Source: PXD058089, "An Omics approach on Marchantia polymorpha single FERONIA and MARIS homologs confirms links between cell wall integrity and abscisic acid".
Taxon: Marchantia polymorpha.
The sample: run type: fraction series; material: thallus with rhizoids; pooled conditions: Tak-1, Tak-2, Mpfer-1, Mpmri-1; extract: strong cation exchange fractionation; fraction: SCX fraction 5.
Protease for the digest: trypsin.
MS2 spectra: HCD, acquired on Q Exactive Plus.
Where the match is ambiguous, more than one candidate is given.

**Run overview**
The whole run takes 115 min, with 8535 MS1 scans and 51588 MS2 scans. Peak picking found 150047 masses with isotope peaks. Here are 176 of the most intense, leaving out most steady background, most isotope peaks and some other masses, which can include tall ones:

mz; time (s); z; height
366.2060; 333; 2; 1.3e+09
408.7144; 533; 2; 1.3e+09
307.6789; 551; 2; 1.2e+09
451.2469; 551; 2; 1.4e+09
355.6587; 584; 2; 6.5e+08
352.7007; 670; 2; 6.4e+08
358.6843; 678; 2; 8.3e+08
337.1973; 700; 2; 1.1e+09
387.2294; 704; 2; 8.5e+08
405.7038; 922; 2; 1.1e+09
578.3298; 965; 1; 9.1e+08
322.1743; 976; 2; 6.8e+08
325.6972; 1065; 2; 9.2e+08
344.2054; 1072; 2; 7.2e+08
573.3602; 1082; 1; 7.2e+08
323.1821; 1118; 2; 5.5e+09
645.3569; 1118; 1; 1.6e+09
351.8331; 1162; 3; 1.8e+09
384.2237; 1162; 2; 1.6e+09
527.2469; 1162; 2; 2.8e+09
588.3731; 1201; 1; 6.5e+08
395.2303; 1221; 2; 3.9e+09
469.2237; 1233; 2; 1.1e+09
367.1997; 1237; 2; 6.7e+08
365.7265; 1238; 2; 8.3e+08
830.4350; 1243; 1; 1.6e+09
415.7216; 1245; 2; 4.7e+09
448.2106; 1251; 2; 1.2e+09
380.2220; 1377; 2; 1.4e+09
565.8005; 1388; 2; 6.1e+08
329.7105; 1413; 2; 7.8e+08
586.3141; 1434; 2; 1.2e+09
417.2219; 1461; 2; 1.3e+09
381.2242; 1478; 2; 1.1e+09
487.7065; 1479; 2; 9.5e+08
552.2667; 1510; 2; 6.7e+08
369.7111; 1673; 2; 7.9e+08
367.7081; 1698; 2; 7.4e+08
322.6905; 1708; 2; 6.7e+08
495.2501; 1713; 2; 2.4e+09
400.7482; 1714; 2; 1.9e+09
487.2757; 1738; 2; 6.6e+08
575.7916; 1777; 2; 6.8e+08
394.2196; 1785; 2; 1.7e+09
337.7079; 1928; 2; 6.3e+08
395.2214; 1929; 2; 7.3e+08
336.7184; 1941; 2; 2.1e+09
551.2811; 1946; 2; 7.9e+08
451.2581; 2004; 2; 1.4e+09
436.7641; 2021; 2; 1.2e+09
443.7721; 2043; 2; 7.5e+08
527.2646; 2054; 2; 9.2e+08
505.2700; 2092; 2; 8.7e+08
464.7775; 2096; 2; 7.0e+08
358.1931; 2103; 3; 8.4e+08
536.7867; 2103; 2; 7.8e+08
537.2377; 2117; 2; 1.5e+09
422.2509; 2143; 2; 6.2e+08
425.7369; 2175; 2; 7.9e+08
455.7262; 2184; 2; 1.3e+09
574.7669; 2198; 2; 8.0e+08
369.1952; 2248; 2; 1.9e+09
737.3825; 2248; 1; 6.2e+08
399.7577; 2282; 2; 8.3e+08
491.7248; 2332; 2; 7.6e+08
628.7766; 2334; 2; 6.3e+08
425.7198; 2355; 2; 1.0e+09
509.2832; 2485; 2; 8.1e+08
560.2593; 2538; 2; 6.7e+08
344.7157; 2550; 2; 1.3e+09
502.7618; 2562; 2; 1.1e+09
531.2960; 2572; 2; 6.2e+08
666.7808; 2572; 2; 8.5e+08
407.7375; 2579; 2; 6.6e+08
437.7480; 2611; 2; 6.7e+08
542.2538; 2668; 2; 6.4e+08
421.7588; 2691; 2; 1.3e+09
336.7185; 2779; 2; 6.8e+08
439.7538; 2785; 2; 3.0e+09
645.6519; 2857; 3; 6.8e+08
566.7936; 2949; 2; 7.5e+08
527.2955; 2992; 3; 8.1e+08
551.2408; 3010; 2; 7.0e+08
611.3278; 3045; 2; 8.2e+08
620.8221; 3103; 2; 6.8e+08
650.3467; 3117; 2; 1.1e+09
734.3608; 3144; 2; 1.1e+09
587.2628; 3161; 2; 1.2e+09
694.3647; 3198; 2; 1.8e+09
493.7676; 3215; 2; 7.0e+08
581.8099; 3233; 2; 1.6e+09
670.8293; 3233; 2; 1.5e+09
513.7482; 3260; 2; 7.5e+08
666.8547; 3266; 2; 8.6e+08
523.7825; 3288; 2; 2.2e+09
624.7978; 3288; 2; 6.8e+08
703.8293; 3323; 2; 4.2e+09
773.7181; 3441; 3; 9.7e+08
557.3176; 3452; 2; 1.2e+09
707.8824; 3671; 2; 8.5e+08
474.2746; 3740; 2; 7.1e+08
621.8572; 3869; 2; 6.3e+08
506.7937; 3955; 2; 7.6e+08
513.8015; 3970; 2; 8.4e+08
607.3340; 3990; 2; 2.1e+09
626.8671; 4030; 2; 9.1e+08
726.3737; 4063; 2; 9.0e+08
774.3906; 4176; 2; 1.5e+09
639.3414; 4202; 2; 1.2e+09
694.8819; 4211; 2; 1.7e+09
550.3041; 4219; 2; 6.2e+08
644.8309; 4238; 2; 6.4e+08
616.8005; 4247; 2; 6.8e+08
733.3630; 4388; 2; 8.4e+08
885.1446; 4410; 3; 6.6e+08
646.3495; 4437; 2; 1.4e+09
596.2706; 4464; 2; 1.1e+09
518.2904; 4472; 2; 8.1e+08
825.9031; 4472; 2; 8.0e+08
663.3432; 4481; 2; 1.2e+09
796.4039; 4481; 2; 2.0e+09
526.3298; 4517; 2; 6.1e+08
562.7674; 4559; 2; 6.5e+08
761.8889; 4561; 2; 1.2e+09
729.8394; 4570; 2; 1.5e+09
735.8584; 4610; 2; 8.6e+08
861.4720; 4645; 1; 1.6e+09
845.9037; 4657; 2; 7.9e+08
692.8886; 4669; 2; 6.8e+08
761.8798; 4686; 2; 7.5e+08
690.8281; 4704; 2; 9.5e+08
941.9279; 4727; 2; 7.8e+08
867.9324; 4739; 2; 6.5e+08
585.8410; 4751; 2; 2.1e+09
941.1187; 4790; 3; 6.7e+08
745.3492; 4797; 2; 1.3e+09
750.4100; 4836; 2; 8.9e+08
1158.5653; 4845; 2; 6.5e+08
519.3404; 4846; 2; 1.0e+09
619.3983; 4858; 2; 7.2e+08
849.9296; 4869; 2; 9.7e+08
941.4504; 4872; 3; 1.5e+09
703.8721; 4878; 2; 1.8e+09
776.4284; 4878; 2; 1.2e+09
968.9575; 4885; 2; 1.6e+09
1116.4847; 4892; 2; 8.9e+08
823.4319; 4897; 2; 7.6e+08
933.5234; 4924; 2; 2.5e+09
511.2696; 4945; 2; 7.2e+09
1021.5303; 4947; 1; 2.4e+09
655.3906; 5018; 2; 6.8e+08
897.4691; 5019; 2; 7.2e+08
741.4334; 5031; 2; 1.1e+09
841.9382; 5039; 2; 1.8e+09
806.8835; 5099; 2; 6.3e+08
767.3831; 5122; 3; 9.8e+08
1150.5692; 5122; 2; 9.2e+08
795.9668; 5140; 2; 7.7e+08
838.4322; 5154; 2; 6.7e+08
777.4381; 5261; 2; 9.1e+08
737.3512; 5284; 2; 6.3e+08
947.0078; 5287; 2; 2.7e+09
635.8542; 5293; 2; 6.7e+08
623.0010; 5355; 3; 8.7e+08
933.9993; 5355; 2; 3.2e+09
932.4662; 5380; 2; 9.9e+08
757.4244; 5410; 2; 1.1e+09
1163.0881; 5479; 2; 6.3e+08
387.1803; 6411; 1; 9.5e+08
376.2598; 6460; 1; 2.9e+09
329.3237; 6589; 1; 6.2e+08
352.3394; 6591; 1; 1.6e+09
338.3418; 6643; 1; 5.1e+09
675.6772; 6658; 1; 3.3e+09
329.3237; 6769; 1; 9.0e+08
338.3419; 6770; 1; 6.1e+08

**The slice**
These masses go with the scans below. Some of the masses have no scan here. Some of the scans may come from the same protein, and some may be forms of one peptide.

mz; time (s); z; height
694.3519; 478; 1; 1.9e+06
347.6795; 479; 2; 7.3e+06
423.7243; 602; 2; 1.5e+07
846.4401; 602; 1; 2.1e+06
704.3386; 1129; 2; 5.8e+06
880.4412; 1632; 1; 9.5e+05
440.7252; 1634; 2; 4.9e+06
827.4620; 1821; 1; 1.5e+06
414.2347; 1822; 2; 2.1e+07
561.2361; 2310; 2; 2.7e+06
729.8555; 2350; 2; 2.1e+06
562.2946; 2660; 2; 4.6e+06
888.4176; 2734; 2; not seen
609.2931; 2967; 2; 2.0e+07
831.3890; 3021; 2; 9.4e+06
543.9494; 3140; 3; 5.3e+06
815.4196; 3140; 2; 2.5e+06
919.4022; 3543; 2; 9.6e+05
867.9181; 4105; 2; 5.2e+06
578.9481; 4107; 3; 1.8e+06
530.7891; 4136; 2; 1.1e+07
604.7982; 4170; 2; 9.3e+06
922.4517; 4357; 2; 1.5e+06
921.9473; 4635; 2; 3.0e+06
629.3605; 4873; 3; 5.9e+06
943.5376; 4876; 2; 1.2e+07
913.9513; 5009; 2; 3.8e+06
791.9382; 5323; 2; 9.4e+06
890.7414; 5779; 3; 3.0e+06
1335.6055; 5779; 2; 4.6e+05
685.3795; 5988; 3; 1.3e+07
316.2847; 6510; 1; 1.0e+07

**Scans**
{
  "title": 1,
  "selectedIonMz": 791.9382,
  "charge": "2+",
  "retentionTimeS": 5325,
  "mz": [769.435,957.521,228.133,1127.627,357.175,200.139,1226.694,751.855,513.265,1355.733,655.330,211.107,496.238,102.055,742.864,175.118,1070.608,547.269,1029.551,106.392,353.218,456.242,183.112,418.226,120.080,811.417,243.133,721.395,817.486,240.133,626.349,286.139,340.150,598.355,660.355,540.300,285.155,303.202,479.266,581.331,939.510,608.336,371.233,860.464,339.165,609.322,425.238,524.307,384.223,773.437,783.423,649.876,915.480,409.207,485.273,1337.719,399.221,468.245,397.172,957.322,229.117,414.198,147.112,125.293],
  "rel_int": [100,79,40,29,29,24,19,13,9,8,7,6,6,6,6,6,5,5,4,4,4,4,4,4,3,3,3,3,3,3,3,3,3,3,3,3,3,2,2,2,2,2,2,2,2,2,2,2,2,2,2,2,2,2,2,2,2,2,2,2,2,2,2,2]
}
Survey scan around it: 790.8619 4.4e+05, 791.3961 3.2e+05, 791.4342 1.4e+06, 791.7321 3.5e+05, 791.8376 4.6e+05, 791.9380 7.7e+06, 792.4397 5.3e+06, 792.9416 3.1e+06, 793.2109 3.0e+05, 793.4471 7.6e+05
Fragment ions: 147.112 (y(1)), 303.202 (y(3)), 418.226 (y(4)), 547.269 (y(5)), 660.355 (y(6)), 773.437 (y(7)), 860.464 (y(8)), 957.521 (y(9)), 479.266 (y(9)^2), 1070.608 (y(10)), 1127.627 (y(11)), 1226.694 (y(12)), 1355.733 (y(13)), 228.133 (b(2)), 357.175 (b(3)), 456.242 (b(4)), 513.265 (b(5)), 626.349 (b(6)), 939.510 (y(9)-H2O), 211.107 (b(2)-NH3), 339.165 (b(3)-H2O), 340.150 (b(3)-NH3), 496.238 (b(5)-NH3), 608.336 (b(6)-H2O), 609.322 (b(6)-NH3), 200.139 (a(2)), 485.273 (a(5)), 598.355 (a(6)), 783.423 (precursor-NH3^2), 229.117 (internal-EV), 243.133 (internal-LE), 286.139 (internal-EVG), 399.221 (internal-LEVG), 540.300 (internal-PSLLE), 655.330 (internal-PSLLED), 102.055 (immonium E)
Top candidate: NLEVGIPSLLEDGVK (confidence 99%)

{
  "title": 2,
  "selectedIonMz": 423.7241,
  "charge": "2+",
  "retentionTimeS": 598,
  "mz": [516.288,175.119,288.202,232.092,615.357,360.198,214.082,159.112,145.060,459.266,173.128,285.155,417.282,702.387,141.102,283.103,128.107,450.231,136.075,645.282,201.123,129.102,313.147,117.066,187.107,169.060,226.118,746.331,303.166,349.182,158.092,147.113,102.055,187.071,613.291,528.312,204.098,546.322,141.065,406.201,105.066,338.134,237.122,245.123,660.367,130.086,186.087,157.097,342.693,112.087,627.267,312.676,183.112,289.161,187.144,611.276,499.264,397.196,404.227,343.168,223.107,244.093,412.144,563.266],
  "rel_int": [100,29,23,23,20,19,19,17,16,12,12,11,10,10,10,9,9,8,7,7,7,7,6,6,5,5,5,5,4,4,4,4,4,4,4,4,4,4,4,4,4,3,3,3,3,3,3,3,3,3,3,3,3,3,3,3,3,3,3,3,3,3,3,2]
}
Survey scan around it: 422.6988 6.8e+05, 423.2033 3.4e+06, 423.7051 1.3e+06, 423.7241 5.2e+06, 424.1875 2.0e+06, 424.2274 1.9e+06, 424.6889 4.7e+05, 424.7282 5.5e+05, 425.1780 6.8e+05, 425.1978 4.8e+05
Fragment ions: 175.119 (y(1)), 289.161 (y(2)), 360.198 (y(3)), 459.266 (y(4)), 516.288 (y(5)), 615.357 (y(6)), 702.387 (y(7)), 145.060 (b(2)), 232.092 (b(3)), 158.092 (y(1)-NH3), 343.168 (y(3)-NH3), 499.264 (y(5)-NH3), 342.693 (y(7)-H2O^2), 214.082 (b(3)-H2O), 313.147 (b(4)-H2O), 117.066 (a(2)), 204.098 (a(3)), 129.102 (internal-VG-CO), 157.097 (internal-VG), 159.112 (internal-SV-CO), 186.087 (internal-AN), 187.107 (internal-SV), 285.155 (internal-VAN), 112.087 (immonium R-NH3)
Top candidate: SGSVGVANR (confidence 99%)

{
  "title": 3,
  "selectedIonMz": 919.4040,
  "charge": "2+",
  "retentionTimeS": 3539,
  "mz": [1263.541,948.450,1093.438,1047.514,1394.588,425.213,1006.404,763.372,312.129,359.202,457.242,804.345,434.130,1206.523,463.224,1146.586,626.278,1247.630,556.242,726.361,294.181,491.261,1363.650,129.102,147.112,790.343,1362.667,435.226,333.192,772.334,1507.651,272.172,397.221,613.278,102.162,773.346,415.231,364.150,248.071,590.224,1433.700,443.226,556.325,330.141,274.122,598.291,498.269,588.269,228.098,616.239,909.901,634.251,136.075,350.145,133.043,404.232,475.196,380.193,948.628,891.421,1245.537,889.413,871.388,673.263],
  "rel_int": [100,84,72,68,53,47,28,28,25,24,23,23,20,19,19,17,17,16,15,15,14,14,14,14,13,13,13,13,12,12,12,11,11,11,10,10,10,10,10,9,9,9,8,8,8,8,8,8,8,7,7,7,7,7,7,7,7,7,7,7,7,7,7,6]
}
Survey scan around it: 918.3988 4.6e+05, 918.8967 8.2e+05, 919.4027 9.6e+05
Fragment ions: 272.172 (y(2)), 359.202 (y(3)), 588.269 (y(5)), 804.345 (y(7)), 1006.404 (y(9)), 1093.438 (y(10)), 1206.523 (y(11)), 1263.541 (y(12)), 1394.588 (y(13)), 1507.651 (y(14)), 330.141 (b(5)), 443.226 (b(6)), 1245.537 (y(12)-H2O), 312.129 (b(5)-H2O), 425.213 (b(6)-H2O), 613.278 (b(8)-H2O), 726.361 (b(9)-H2O), 415.231 (a(6)), 909.901 (precursor-H2O^2)
Top candidate: GGGGTLMGLSSDSENDSPR picked at isotope +1 (confidence 99%)

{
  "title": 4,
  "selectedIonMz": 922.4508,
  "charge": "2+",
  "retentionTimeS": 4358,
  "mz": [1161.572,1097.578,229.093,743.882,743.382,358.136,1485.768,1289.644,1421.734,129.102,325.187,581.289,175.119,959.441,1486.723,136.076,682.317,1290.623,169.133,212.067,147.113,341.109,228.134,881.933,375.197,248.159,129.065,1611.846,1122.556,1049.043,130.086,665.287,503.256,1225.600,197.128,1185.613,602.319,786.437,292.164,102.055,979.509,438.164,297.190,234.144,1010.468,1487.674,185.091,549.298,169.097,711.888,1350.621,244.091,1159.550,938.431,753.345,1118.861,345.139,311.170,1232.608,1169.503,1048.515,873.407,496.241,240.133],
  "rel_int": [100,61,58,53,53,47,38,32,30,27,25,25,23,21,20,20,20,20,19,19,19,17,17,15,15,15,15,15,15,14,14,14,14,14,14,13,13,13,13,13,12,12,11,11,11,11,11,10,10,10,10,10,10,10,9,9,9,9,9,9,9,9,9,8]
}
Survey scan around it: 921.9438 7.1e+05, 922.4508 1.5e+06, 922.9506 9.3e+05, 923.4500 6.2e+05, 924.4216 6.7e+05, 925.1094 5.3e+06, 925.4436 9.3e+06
Fragment ions: 175.119 (y(1)), 375.197 (y(3)), 503.256 (y(4)), 602.319 (y(5)), 786.437 (y(7)), 1161.572 (y(10)), 581.289 (y(10)^2), 1232.608 (y(11)), 1289.644 (y(12)), 1485.768 (y(14)), 743.382 (y(14)^2), 229.093 (b(2)), 358.136 (b(3)), 682.317 (b(7)), 1097.578 (y(10)-CH4SO), 212.067 (b(2)-NH3), 341.109 (b(3)-NH3), 438.164 (b(4)-NH3), 665.287 (b(7)-NH3), 129.065 (internal-GA), 169.097 (internal-AP), 169.133 (internal-PV-CO), 197.128 (internal-PV), 228.134 (internal-VQ), 244.091 (internal-NE), 325.187 (internal-PVGA), 102.055 (immonium E), 743.882 (y(14)^2+i)
Top candidate: NNEPVGAPM[Oxidation]MALVQAER picked at isotope +1 (confidence 50%) or NNEPVGAPMM[Oxidation]ALVQAER picked at isotope +1 (confidence 45%)
These differ only in where the modification sits.

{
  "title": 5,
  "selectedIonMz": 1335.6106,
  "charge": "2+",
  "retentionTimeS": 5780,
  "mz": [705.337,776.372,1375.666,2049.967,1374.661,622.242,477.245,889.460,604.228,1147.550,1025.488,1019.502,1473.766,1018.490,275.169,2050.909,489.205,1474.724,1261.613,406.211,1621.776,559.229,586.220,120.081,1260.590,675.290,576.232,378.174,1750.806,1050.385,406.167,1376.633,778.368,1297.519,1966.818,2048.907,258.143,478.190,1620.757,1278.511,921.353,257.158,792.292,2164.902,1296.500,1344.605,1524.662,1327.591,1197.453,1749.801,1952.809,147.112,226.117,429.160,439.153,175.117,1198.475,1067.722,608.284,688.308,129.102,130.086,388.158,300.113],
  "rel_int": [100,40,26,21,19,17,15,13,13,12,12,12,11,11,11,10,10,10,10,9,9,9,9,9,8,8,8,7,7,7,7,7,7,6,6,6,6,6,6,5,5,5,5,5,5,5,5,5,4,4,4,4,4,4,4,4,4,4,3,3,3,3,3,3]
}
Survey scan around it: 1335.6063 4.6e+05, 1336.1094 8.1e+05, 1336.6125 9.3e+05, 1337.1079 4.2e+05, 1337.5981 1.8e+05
Fragment ions: 147.112 (y(1)), 275.169 (y(2)), 406.211 (y(3)), 477.245 (y(4)), 608.284 (y(5)), 705.337 (y(6)), 776.372 (y(7)), 889.460 (y(8)), 1018.490 (y(9)), 1147.550 (y(10)), 1374.661 (y(12)), 406.167 (b(5)), 622.242 (b(7)), 921.353 (b(10)), 1050.385 (b(11)), 1197.453 (b(12)), 129.102 (y(1)-H2O), 130.086 (y(1)-NH3), 257.158 (y(2)-H2O), 258.143 (y(2)-NH3), 688.308 (y(6)-NH3), 388.158 (b(5)-H2O), 489.205 (b(6)-H2O), 604.228 (b(7)-H2O), 1278.511 (b(13)-H2O), 378.174 (a(5)), 429.160 (internal-PSDE), 559.229 (internal-PMAMQ), 675.290 (internal-PSDEFV), 120.081 (immonium F), 1019.502 (y(9)+i), 1375.666 (y(12)+i)
Top candidate: GSGGFTDPSDEFVNLEELAPMAMQK (confidence 99%)

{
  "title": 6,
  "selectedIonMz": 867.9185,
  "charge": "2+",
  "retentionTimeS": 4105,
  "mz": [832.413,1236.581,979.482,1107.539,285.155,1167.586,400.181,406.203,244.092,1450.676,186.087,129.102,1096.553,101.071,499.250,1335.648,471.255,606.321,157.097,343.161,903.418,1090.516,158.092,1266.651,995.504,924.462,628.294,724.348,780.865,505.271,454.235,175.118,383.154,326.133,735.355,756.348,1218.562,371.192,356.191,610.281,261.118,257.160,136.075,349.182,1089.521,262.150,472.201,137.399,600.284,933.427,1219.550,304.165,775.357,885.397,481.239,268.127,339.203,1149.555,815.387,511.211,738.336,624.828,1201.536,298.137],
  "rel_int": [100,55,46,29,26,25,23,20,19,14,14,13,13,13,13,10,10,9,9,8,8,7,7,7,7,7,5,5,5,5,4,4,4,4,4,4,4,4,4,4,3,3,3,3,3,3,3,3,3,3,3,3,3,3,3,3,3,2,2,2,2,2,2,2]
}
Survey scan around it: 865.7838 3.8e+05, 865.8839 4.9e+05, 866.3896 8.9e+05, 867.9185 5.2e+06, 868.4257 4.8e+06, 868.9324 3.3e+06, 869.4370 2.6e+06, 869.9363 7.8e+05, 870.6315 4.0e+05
Fragment ions: 175.118 (y(1)), 262.150 (y(2)), 349.182 (y(3)), 406.203 (y(4)), 505.271 (y(5)), 606.321 (y(6)), 735.355 (y(7)), 832.413 (y(8)), 979.482 (y(9)), 1107.539 (y(10)), 1236.581 (y(11)), 1335.648 (y(12)), 1450.676 (y(13)), 157.097 (b(2)), 285.155 (b(3)), 400.181 (b(4)), 499.250 (b(5)), 628.294 (b(6)), 756.348 (b(7)), 903.418 (b(8)), 158.092 (y(1)-NH3), 815.387 (y(8)-NH3), 1089.521 (y(10)-H2O), 1090.516 (y(10)-NH3), 1218.562 (y(11)-H2O), 1219.550 (y(11)-NH3), 780.865 (y(14)-H2O^2), 268.127 (b(3)-NH3), 383.154 (b(4)-NH3), 481.239 (b(5)-H2O), 610.281 (b(6)-H2O), 738.336 (b(7)-H2O), 129.102 (a(2)), 257.160 (a(3)), 471.255 (a(5)), 244.092 (internal-QD), 343.161 (internal-VQD), 472.201 (internal-QDVE), 101.071 (immonium Q)
Top candidate: GVQDVEQFPETVGSSR (confidence 99%)

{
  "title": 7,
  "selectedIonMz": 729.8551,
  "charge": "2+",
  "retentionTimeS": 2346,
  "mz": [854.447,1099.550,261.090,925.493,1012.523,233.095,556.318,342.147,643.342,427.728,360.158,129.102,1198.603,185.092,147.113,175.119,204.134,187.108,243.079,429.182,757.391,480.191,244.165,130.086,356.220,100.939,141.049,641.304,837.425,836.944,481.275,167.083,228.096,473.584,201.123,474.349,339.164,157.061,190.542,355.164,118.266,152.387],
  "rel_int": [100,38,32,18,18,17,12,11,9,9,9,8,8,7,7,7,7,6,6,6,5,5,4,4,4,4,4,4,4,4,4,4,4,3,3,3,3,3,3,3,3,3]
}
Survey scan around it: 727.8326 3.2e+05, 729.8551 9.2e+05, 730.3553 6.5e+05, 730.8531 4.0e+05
Fragment ions: 175.119 (y(1)), 556.318 (y(6)), 643.342 (y(7)), 757.391 (y(8)), 854.447 (y(9)), 427.728 (y(9)^2), 925.493 (y(10)), 1012.523 (y(11)), 1099.550 (y(12)), 1198.603 (y(13)), 261.090 (b(2)), 360.158 (b(3)), 837.425 (y(9)-NH3), 243.079 (b(2)-H2O), 342.147 (b(3)-H2O), 429.182 (b(4)-H2O), 233.095 (a(2)), 167.083 (internal-SP-H2O), 185.092 (internal-SP), 187.108 (internal-VS)
Top candidate: EMVSSAPNSPGGVAR (confidence 99%)

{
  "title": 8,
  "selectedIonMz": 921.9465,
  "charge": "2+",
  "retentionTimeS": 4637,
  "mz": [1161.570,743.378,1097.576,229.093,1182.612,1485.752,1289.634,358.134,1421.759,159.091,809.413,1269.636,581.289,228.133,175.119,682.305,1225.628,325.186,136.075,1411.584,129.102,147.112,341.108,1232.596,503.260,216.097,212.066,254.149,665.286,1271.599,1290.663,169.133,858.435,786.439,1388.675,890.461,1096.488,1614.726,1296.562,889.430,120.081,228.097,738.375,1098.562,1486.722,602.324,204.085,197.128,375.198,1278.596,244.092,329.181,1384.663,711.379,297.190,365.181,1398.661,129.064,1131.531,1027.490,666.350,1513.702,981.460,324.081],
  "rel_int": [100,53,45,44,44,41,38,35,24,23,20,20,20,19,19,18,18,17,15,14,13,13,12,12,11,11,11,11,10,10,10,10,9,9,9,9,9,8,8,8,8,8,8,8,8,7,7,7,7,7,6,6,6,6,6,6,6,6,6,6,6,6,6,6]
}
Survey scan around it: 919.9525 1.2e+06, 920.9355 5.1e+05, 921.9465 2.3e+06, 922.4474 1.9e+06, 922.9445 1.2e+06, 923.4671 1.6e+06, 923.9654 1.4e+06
Fragment ions: 175.119 (y(1)), 375.198 (y(3)), 503.260 (y(4)), 602.324 (y(5)), 786.439 (y(7)), 1161.570 (y(10)), 581.289 (y(10)^2), 1232.596 (y(11)), 1289.634 (y(12)), 1485.752 (y(14)), 743.378 (y(14)^2), 229.093 (b(2)), 358.134 (b(3)), 682.305 (b(7)), 1097.576 (y(10)-CH4SO), 1225.628 (y(12)-CH4SO), 1421.759 (y(14)-CH4SO), 711.379 (y(14)-CH4SO^2), 212.066 (b(2)-NH3), 341.108 (b(3)-NH3), 665.286 (b(7)-NH3), 129.064 (internal-GA), 169.133 (internal-PV-CO), 197.128 (internal-PV), 216.097 (internal-NE-CO), 228.133 (internal-VQ), 244.092 (internal-NE), 254.149 (internal-PVG), 325.186 (internal-PVGA)
Top candidate: NNEPVGAPMM[Oxidation]ALVQAER (confidence 50%) or NNEPVGAPM[Oxidation]MALVQAER (confidence 50%)
These differ only in where the modification sits.

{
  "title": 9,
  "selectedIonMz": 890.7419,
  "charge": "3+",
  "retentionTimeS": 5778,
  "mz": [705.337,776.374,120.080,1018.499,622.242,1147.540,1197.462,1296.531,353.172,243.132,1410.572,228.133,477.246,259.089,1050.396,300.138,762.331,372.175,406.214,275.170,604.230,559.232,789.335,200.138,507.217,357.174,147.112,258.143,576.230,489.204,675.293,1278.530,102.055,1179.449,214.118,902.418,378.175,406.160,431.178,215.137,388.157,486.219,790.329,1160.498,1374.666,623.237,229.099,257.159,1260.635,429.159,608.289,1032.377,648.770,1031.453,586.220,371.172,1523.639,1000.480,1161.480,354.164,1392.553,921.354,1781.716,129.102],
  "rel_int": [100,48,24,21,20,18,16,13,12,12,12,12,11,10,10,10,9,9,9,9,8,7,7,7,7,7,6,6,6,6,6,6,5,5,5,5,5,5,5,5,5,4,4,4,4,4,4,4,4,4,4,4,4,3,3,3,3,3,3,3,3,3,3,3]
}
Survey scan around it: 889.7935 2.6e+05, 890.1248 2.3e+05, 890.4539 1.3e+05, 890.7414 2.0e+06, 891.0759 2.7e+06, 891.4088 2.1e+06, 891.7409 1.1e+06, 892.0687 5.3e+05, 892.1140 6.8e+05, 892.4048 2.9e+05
Same neutral mass as scan 5, in a different charge state and at about the same time. Shared peaks include scan 5's y(3), y(4), y(5), y(6), y(7), y(9), y(10) and y(12).
Fragment ions: 147.112 (y(1)), 275.170 (y(2)), 406.214 (y(3)), 477.246 (y(4)), 608.289 (y(5)), 705.337 (y(6)), 353.172 (y(6)^2), 776.374 (y(7)), 1018.499 (y(9)), 1147.540 (y(10)), 1260.635 (y(11)), 1374.666 (y(12)), 507.217 (b(6)), 622.242 (b(7)), 921.354 (b(10)), 1050.396 (b(11)), 1197.462 (b(12)), 1296.531 (b(13)), 1410.572 (b(14)), 129.102 (y(1)-H2O), 257.159 (y(2)-H2O), 258.143 (y(2)-NH3), 1000.480 (y(9)-H2O), 388.157 (b(5)-H2O), 489.204 (b(6)-H2O), 604.230 (b(7)-H2O), 1032.377 (b(11)-H2O), 1179.449 (b(12)-H2O), 1278.530 (b(13)-H2O), 1392.553 (b(14)-H2O), 200.138 (internal-NL-CO), 214.118 (internal-VN), 215.137 (internal-LE-CO), 228.133 (internal-NL), 229.099 (internal-PM), 243.132 (internal-LE), 259.089 (internal-EE), 300.138 (internal-APM), 354.164 (internal-LEE-H2O), 357.174 (internal-NLE), 371.172 (internal-APMA), 372.175 (internal-LEE), 429.159 (internal-PSDE), 431.178 (internal-PMAM), 486.219 (internal-NLEE), 559.232 (internal-PMAMQ), 576.230 (internal-PSDEF), 675.293 (internal-PSDEFV), 102.055 (immonium E), 120.080 (immonium F)
Top candidate: GSGGFTDPSDEFVNLEELAPMAMQK (confidence 99%)

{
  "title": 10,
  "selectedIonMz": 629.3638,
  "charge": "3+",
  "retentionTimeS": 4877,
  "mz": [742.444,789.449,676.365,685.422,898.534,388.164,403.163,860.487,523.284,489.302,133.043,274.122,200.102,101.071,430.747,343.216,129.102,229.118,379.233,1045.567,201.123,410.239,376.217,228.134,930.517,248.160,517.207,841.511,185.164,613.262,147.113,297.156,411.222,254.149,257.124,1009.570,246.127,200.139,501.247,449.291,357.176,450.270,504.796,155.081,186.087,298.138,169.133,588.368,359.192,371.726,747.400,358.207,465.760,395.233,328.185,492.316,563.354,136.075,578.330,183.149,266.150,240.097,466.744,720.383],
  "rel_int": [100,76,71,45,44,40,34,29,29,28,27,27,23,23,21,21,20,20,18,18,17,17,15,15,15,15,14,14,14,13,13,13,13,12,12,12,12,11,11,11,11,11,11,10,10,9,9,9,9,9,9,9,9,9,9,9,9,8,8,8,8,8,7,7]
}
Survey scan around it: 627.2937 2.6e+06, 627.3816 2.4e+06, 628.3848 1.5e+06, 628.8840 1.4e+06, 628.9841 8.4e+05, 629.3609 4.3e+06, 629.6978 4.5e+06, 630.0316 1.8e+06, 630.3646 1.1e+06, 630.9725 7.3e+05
Fragment ions: 147.113 (y(1)), 248.160 (y(2)), 376.217 (y(3)), 489.302 (y(4)), 588.368 (y(5)), 685.422 (y(6)), 343.216 (y(6)^2), 742.444 (y(7)), 371.726 (y(7)^2), 841.511 (y(8)), 898.534 (y(9)), 411.222 (b(4)), 676.365 (b(7)), 789.449 (b(8)), 860.487 (b(9)), 1045.567 (b(11)), 129.102 (y(1)-H2O), 358.207 (y(3)-H2O), 359.192 (y(3)-NH3), 1009.570 (y(10)-NH3), 504.796 (y(10)-H2O^2), 183.149 (a(2)), 155.081 (internal-GP), 186.087 (internal-QG), 200.102 (internal-AQ), 254.149 (internal-VGP), 257.124 (internal-AQG), 266.150 (internal-PPA), 298.138 (internal-PAE), 379.233 (internal-PPAL), 450.270 (internal-PPALA), 578.330 (internal-PPALAQ), 101.071 (immonium Q)
Top candidate: IPAEPPALAQGVGPVLQTK (confidence 99%)

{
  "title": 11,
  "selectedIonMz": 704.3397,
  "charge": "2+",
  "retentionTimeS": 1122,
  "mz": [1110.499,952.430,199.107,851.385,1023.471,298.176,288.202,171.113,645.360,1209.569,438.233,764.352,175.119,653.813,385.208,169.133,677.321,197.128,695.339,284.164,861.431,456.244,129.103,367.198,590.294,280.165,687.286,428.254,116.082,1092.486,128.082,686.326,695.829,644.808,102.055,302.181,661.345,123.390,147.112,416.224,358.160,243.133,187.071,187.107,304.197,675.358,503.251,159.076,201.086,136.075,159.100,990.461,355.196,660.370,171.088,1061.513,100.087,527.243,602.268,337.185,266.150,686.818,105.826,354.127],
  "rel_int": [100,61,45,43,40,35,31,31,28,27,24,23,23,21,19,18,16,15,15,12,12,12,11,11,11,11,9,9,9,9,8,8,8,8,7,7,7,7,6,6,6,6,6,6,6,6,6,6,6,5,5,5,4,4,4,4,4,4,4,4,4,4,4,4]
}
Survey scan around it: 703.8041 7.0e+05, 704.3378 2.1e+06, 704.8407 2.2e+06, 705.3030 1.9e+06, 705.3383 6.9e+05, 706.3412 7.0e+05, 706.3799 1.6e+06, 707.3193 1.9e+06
Fragment ions: 175.119 (y(1)), 416.224 (y(4)), 503.251 (y(5)), 590.294 (y(6)), 677.321 (y(7)), 764.352 (y(8)), 851.385 (y(9)), 952.430 (y(10)), 1023.471 (y(11)), 1110.499 (y(12)), 1209.569 (y(13)), 653.813 (y(14)^2), 199.107 (b(2)), 298.176 (b(3)), 385.208 (b(4)), 456.244 (b(5)), 1092.486 (y(12)-H2O), 644.808 (y(14)-H2O^2), 280.165 (b(3)-H2O), 367.198 (b(4)-H2O), 438.233 (b(5)-H2O), 171.113 (a(2)), 695.339 (precursor-H2O^2), 695.829 (precursor-NH3^2), 159.076 (internal-SA), 169.133 (internal-PV-CO), 187.107 (internal-VS), 197.128 (internal-PV), 355.196 (internal-PVSA)
Top candidate: TPVSATSSSSSGPSR (confidence 99%)

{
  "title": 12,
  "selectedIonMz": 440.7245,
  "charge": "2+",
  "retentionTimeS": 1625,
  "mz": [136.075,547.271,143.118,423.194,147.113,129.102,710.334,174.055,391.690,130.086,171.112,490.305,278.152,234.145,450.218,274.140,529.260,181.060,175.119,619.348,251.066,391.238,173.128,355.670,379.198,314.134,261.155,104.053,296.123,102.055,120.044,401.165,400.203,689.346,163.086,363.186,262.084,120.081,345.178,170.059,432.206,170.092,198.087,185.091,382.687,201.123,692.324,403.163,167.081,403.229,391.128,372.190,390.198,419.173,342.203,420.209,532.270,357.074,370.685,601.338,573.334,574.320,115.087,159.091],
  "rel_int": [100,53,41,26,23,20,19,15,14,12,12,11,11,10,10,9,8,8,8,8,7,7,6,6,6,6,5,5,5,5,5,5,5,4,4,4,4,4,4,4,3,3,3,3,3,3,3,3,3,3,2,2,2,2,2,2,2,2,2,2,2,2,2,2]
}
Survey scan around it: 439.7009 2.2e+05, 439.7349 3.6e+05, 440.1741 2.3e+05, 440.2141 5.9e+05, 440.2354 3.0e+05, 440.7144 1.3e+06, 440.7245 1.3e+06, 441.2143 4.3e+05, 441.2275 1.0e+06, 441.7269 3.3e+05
Fragment ions: 147.113 (y(1)), 234.145 (y(2)), 363.186 (y(3)), 450.218 (y(4)), 547.271 (y(5)), 274.140 (y(5)^2), 710.334 (y(6)), 355.670 (y(6)^2), 171.112 (b(2)), 129.102 (y(1)-H2O), 130.086 (y(1)-NH3), 345.178 (y(3)-H2O), 529.260 (y(5)-H2O), 692.324 (y(6)-H2O), 143.118 (a(2)), 432.206 (precursor-NH3^2), 167.081 (internal-PS-H2O), 185.091 (internal-PS), 296.123 (internal-PSE-H2O), 314.134 (internal-PSE), 401.165 (internal-PSES), 102.055 (immonium E), 136.075 (immonium Y)
Top candidate: GLYPSESK (confidence 99%)

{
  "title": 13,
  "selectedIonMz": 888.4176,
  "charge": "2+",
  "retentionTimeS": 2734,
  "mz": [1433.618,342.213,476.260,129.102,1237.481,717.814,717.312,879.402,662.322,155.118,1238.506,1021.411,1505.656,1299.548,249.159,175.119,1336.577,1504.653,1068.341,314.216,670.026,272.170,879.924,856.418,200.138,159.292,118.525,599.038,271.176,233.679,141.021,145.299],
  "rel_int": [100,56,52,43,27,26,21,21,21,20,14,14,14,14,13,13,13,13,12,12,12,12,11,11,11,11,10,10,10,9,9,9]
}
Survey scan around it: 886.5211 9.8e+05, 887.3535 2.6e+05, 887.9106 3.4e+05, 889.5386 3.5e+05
Fragment ions: 175.119 (y(1)), 272.170 (y(2)), 476.260 (y(4)), 662.322 (y(6)), 1021.411 (y(9)), 1237.481 (y(11)), 1336.577 (y(12)), 1433.618 (y(13)), 717.312 (y(13)^2), 1504.653 (y(14)), 200.138 (b(2)), 271.176 (b(3)), 342.213 (b(4)), 1299.548 (b(13)), 314.216 (a(4)), 879.402 (precursor-NH3^2), 717.814 (y(13)^2+i), 1505.656 (y(14)+i)
Top candidate: KAAAPVSEDEDADGFPR picked at isotope +1 (confidence 99%)

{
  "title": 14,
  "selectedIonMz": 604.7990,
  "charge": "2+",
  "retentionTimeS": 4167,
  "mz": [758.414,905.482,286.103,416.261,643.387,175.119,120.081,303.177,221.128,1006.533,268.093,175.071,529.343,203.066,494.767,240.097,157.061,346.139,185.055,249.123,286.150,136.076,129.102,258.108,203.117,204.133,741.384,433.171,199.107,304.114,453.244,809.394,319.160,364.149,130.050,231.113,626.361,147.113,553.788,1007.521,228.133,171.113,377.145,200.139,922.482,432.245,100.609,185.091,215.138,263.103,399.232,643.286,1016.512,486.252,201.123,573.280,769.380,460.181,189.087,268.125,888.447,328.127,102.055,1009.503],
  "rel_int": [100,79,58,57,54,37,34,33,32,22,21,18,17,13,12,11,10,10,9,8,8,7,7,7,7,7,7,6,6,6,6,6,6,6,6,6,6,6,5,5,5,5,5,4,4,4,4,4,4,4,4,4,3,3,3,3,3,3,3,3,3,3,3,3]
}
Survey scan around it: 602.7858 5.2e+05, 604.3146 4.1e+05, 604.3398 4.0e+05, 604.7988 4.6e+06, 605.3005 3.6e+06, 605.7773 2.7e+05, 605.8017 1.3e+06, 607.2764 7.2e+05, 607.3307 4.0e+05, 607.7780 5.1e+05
Fragment ions: 175.119 (y(1)), 303.177 (y(2)), 416.261 (y(3)), 529.343 (y(4)), 643.387 (y(5)), 758.414 (y(6)), 905.482 (y(7)), 453.244 (y(7)^2), 1006.533 (y(8)), 203.066 (b(2)), 304.114 (b(3)), 286.150 (y(2)-NH3), 399.232 (y(3)-NH3), 626.361 (y(5)-NH3), 741.384 (y(6)-NH3), 494.767 (y(8)-H2O^2), 185.055 (b(2)-H2O), 286.103 (b(3)-H2O), 433.171 (b(4)-H2O), 175.071 (a(2)), 189.087 (internal-ST), 200.139 (internal-NI-CO), 221.128 (internal-TF-CO), 228.133 (internal-NI), 231.113 (internal-TF-H2O), 249.123 (internal-TF), 263.103 (internal-FD), 346.139 (internal-TFD-H2O), 364.149 (internal-TFD), 377.145 (internal-FDN), 120.081 (immonium F)
Top candidate: DSTFDNIIQR (confidence 99%)

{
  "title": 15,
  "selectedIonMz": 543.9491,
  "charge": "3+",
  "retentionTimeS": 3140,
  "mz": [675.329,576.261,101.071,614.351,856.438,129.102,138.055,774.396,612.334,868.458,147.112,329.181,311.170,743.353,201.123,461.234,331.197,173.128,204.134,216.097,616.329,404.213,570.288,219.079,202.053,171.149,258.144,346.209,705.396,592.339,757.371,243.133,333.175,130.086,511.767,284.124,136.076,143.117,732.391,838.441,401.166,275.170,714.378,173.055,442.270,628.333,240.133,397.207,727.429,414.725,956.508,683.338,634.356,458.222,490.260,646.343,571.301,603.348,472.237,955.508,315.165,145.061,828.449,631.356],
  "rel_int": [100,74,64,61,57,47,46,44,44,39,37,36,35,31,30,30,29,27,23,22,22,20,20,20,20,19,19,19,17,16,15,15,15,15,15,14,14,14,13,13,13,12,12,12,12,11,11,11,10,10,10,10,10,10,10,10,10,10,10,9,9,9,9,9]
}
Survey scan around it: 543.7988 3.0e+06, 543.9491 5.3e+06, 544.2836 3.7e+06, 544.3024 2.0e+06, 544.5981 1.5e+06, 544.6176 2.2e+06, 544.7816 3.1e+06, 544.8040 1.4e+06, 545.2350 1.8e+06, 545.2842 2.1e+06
Fragment ions: 147.112 (y(1)), 275.170 (y(2)), 346.209 (y(3)), 461.234 (y(4)), 576.261 (y(5)), 675.329 (y(6)), 774.396 (y(7)), 472.237 (b(4)), 571.301 (b(5)), 743.353 (b(7)), 856.438 (b(8)), 955.508 (b(9)), 129.102 (y(1)-H2O), 130.086 (y(1)-NH3), 258.144 (y(2)-NH3), 329.181 (y(3)-NH3), 757.371 (y(7)-NH3), 828.449 (a(8)), 401.166 (internal-VDDA), 101.071 (immonium Q), 956.508 (b(9)+i)
Top candidate: VKEDVDGLVVDDAQK (confidence 99%)

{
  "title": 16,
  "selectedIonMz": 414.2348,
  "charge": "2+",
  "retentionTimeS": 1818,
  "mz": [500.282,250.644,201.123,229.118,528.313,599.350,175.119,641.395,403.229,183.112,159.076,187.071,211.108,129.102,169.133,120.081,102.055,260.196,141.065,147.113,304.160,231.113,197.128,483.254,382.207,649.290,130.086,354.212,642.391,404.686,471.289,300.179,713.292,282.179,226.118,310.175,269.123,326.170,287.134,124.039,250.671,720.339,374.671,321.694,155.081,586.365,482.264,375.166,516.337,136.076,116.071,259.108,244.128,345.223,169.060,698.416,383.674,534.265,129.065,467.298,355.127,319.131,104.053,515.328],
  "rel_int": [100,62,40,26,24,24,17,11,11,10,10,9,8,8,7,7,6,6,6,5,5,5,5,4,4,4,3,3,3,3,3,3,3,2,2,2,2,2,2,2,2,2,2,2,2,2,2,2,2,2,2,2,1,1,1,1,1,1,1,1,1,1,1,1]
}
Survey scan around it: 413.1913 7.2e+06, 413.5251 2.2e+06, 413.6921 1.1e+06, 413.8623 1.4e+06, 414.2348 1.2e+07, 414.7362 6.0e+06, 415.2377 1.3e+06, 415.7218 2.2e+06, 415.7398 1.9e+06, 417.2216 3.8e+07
Fragment ions: 175.119 (y(1)), 304.160 (y(2)), 403.229 (y(3)), 500.282 (y(4)), 250.644 (y(4)^2), 599.350 (y(5)), 300.179 (y(5)^2), 698.416 (y(6)), 229.118 (b(2)), 287.134 (y(2)-NH3), 483.254 (y(4)-NH3), 211.108 (b(2)-H2O), 310.175 (b(3)-H2O), 102.055 (a(1)), 201.123 (a(2)), 169.133 (internal-VP-CO), 197.128 (internal-VP), 326.170 (internal-PVE)
Top candidate: EVVPVER (confidence 95%)

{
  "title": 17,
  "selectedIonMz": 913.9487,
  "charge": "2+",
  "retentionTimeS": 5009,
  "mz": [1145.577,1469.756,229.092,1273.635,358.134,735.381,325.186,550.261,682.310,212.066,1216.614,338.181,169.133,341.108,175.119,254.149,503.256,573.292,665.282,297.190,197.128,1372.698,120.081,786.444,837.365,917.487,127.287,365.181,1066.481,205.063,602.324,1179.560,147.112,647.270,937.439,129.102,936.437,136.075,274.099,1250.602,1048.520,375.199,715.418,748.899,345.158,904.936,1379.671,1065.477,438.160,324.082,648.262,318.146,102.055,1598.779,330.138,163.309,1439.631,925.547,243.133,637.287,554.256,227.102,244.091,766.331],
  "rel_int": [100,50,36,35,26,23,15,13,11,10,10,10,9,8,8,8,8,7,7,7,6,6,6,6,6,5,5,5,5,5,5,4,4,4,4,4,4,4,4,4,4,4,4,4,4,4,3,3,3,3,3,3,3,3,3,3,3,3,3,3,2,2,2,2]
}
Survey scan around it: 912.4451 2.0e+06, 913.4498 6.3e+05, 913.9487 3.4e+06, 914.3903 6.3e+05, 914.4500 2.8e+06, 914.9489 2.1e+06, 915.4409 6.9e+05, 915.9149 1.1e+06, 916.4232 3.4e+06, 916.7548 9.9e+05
Fragment ions: 175.119 (y(1)), 375.199 (y(3)), 503.256 (y(4)), 602.324 (y(5)), 786.444 (y(7)), 917.487 (y(8)), 1048.520 (y(9)), 1145.577 (y(10)), 573.292 (y(10)^2), 1216.614 (y(11)), 1273.635 (y(12)), 1372.698 (y(13)), 1469.756 (y(14)), 735.381 (y(14)^2), 229.092 (b(2)), 358.134 (b(3)), 554.256 (b(5)), 682.310 (b(7)), 212.066 (b(2)-NH3), 341.108 (b(3)-NH3), 438.160 (b(4)-NH3), 665.282 (b(7)-NH3), 330.138 (a(3)), 904.936 (precursor-H2O^2), 169.133 (internal-PV-CO), 197.128 (internal-PV), 227.102 (internal-EP), 244.091 (internal-NE), 254.149 (internal-PVG), 325.186 (internal-PVGA), 102.055 (immonium E)
Top candidate: NNEPVGAPMMALVQAER (confidence 99%)

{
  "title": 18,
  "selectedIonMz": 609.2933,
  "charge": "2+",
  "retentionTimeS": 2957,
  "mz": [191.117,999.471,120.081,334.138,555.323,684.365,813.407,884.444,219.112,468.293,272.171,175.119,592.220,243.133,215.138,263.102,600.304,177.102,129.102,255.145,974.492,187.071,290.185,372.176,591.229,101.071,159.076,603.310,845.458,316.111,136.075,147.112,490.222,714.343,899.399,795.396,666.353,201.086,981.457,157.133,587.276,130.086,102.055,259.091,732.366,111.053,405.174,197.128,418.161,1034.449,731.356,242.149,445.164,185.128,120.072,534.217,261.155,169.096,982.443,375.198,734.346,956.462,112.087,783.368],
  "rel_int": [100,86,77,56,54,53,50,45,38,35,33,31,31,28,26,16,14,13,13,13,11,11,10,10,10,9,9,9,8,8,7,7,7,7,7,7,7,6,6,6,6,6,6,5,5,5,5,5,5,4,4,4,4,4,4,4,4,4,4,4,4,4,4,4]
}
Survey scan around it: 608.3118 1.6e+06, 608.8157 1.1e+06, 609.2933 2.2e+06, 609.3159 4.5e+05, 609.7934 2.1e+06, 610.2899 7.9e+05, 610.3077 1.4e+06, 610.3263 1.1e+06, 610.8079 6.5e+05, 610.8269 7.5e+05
Fragment ions: 175.119 (y(1)), 272.171 (y(2)), 468.293 (y(4)), 555.323 (y(5)), 684.365 (y(6)), 813.407 (y(7)), 884.444 (y(8)), 999.471 (y(9)), 219.112 (b(2)), 334.138 (b(3)), 405.174 (b(4)), 534.217 (b(5)), 255.145 (y(2)-NH3), 666.353 (y(6)-H2O), 795.396 (y(7)-H2O), 981.457 (y(9)-H2O), 982.443 (y(9)-NH3), 191.117 (a(2)), 159.076 (internal-DA-CO), 187.071 (internal-DA), 197.128 (internal-PV), 201.086 (internal-AE), 259.091 (internal-EE), 263.102 (internal-FD), 316.111 (internal-DAE), 102.055 (immonium E), 112.087 (immonium R-NH3), 120.081 (immonium F)
Top candidate: AFDAEESPVPR (confidence 99%)
Apparently also in the isolation window: ALGDQFPEGER [z=2] - 185.128 (b(2)), 242.149 (b(3)), 490.222 (y(4)), 587.276 (y(5)), 734.346 (y(6)), 1034.449 (y(9))

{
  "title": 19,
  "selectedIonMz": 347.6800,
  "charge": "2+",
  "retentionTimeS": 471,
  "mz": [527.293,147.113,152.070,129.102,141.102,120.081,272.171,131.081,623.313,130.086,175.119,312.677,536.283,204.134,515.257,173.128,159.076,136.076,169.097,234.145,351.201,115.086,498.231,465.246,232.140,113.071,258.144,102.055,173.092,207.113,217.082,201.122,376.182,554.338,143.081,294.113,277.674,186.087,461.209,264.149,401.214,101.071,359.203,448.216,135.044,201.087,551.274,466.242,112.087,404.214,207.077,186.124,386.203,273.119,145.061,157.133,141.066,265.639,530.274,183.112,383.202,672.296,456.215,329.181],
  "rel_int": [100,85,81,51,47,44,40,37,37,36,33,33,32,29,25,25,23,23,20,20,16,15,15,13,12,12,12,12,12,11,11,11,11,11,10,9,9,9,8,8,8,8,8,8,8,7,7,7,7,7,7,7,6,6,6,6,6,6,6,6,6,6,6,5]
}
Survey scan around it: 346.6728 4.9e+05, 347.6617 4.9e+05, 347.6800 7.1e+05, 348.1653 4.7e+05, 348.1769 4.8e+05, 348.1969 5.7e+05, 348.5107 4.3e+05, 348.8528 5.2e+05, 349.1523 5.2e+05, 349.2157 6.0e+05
Fragment ions: 147.113 (y(1)), 204.134 (y(2)), 351.201 (y(3)), 465.246 (y(4)), 536.283 (y(5)), 623.313 (y(6)), 159.076 (b(2)), 129.102 (y(1)-H2O), 130.086 (y(1)-NH3), 186.124 (y(2)-H2O), 448.216 (y(4)-NH3), 141.066 (b(2)-H2O), 131.081 (a(2)), 273.119 (internal-SAN), 120.081 (immonium F)
Top candidate: ASANFGK (confidence 95%)

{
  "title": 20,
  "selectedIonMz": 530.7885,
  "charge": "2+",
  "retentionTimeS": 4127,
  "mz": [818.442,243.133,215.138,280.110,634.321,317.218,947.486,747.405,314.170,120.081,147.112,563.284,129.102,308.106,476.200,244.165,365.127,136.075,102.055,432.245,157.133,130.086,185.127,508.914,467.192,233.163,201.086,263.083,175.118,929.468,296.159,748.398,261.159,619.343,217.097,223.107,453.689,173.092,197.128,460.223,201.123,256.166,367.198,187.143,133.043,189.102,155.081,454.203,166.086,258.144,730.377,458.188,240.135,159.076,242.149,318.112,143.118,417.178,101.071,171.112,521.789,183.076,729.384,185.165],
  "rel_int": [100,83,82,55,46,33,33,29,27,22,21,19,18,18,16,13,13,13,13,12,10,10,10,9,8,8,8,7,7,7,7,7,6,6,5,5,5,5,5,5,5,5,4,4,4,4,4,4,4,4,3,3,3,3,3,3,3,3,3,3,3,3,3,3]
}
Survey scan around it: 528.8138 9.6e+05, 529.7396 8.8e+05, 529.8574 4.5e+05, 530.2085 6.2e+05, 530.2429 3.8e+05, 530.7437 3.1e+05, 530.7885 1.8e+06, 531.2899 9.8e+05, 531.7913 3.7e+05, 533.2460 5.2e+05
Fragment ions: 147.112 (y(1)), 317.218 (y(3)), 432.245 (y(4)), 563.284 (y(5)), 634.321 (y(6)), 747.405 (y(7)), 818.442 (y(8)), 947.486 (y(9)), 243.133 (b(2)), 314.170 (b(3)), 129.102 (y(1)-H2O), 130.086 (y(1)-NH3), 730.377 (y(7)-NH3), 929.468 (y(9)-H2O), 296.159 (b(3)-H2O), 215.138 (a(2)), 143.118 (internal-GL-CO), 157.133 (internal-AL-CO), 171.112 (internal-GL), 173.092 (internal-EA-CO), 183.076 (internal-EA-H2O), 185.127 (internal-AL), 201.086 (internal-EA), 256.166 (internal-ALA), 318.112 (internal-AMD), 417.178 (internal-MDGL), 102.055 (immonium E)
Top candidate: IEALAMDGLK (confidence 99%)

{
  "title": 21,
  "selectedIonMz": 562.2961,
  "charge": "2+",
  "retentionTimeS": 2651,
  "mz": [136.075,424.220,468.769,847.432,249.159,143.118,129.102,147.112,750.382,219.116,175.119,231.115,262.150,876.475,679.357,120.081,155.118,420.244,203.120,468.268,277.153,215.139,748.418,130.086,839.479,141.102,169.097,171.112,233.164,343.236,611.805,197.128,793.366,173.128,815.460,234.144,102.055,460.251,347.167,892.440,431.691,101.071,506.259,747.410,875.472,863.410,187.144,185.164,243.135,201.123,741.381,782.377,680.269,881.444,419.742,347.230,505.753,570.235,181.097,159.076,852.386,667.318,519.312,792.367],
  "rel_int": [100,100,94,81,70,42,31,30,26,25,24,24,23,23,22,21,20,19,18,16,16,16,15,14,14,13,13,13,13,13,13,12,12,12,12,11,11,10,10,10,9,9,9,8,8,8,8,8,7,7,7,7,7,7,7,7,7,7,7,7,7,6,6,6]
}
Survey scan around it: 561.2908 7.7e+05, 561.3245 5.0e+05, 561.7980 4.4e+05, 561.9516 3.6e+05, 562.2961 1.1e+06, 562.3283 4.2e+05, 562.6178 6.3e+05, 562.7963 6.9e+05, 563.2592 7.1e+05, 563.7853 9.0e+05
Fragment ions: 147.112 (y(1)), 347.230 (y(3)), 519.312 (y(5)), 750.382 (y(7)), 847.432 (y(8)), 424.220 (y(8)^2), 505.753 (y(9)^2), 277.153 (b(2)), 129.102 (y(1)-H2O), 130.086 (y(1)-NH3), 249.159 (a(2)), 136.075 (immonium Y), 506.259 (y(9)^2+i)
Top candidate: IYPAC[Carbamidomethyl]ATSIK (confidence 95%)

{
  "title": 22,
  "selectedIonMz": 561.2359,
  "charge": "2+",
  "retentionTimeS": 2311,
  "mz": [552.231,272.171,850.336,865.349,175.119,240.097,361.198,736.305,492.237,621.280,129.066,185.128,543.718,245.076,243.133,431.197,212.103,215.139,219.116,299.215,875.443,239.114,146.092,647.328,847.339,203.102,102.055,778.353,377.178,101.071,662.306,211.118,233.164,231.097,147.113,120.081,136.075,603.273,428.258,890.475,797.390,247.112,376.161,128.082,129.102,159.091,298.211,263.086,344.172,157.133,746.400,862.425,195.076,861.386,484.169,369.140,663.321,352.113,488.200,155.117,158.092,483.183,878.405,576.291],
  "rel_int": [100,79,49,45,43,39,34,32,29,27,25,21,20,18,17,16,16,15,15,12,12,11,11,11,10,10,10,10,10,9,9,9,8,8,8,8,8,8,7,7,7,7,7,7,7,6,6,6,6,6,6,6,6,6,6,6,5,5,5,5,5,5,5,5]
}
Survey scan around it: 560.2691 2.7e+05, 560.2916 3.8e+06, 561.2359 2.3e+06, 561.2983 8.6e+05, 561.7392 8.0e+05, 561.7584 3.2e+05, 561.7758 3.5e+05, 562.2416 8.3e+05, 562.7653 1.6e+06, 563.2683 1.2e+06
Fragment ions: 175.119 (y(1)), 361.198 (y(2)), 492.237 (y(3)), 621.280 (y(4)), 736.305 (y(5)), 865.349 (y(6)), 158.092 (y(1)-NH3), 344.172 (y(2)-NH3), 603.273 (y(4)-H2O), 847.339 (y(6)-H2O), 488.200 (y(7)-H2O^2), 239.114 (b(2)-H2O), 240.097 (b(2)-NH3), 369.140 (b(3)-NH3), 483.183 (b(4)-H2O), 484.169 (b(4)-NH3), 101.071 (a(1)), 552.231 (precursor-H2O^2), 245.076 (internal-ED), 102.055 (immonium E), 159.091 (immonium W)
Top candidate: QQEDEMWR (confidence 99%)

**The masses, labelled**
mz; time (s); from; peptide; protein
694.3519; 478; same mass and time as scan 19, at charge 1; ASANFGK; LysM domain-containing protein (A0A176VD03)
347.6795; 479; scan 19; ASANFGK; LysM domain-containing protein (A0A176VD03)
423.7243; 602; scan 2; SGSVGVANR; LysM domain-containing protein (A0A176VD03)
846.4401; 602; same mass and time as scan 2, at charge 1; SGSVGVANR; LysM domain-containing protein (A0A176VD03)
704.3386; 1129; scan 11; TPVSATSSSSSGPSR; LysM domain-containing protein (A0A176VD03)
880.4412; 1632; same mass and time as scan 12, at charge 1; GLYPSESK; LysM domain-containing protein (A0A176VD03)
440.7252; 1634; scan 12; GLYPSESK; LysM domain-containing protein (A0A176VD03)
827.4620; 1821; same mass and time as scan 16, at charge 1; EVVPVER; LysM domain-containing protein (A0A176VD03)
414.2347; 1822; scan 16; EVVPVER; LysM domain-containing protein (A0A176VD03)
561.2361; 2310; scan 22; QQEDEMWR; LysM domain-containing protein (A0A176VD03)
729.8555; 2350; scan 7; EMVSSAPNSPGGVAR; LysM domain-containing protein (A0A176VD03)
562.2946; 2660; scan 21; IYPAC[Carbamidomethyl]ATSIK; Carboxypeptidase (A0A176VF02)
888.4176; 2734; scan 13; KAAAPVSEDEDADGFPR picked at isotope +1; PORR domain-containing protein (A0A176WHH0)
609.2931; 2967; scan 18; AFDAEESPVPR; LysM domain-containing protein (A0A176VD03)
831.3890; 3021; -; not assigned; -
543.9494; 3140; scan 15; VKEDVDGLVVDDAQK; Carboxypeptidase (A0A176VF02)
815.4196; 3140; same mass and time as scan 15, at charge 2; VKEDVDGLVVDDAQK; Carboxypeptidase (A0A176VF02)
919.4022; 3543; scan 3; GGGGTLMGLSSDSENDSPR picked at isotope +1; LysM domain-containing protein (A0A176VD03)
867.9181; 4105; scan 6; GVQDVEQFPETVGSSR; LysM domain-containing protein (A0A176VD03)
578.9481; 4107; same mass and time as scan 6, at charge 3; GVQDVEQFPETVGSSR; LysM domain-containing protein (A0A176VD03)
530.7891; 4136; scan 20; IEALAMDGLK; LysM domain-containing protein (A0A176VD03)
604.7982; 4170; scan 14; DSTFDNIIQR; PORR domain-containing protein (A0A176WHH0)
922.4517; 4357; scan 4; NNEPVGAPM[Oxidation]MALVQAER picked at isotope +1 (site uncertain); LysM domain-containing protein (A0A176VD03)
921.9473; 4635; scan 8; NNEPVGAPMM[Oxidation]ALVQAER (site uncertain); LysM domain-containing protein (A0A176VD03)
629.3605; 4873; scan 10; IPAEPPALAQGVGPVLQTK; LysM domain-containing protein (A0A176VD03)
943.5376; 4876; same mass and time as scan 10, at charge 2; IPAEPPALAQGVGPVLQTK; LysM domain-containing protein (A0A176VD03)
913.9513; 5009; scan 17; NNEPVGAPMMALVQAER; LysM domain-containing protein (A0A176VD03)
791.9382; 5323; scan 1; NLEVGIPSLLEDGVK; Carboxypeptidase (A0A176VF02)
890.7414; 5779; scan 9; GSGGFTDPSDEFVNLEELAPMAMQK; LysM domain-containing protein (A0A176VD03)
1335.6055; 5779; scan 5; GSGGFTDPSDEFVNLEELAPMAMQK; LysM domain-containing protein (A0A176VD03)
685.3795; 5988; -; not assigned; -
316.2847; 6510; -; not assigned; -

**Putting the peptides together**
- Scans 1, 15 and 21: 3 peptides of Carboxypeptidase (AXG93_1040s1480, A0A176VF02). These scans cover residues 297-306, 395-409 and 520-534 of its 560 residues.
- Scans 2, 3, 4, 5, 6, 7, 8, 9, 10, 11, 12, 16, 17, 18, 19, 20 and 22: 14 peptides of LysM domain-containing protein (AXG93_4448s1050, A0A176VD03). These scans cover residues 230-244, 370-380, 694-701, 832-846, 959-965, 980-995, 1045-1052, 1108-1126, 1257-1275, 1395-1403, 1405-1439, 1561-1567 and 1589-1605 of its 1783 residues.
- Scans 13 and 14: 2 peptides of PORR domain-containing protein (AXG93_3242s1520, A0A176WHH0). These scans cover residues 80-89 and 252-268 of its 578 residues.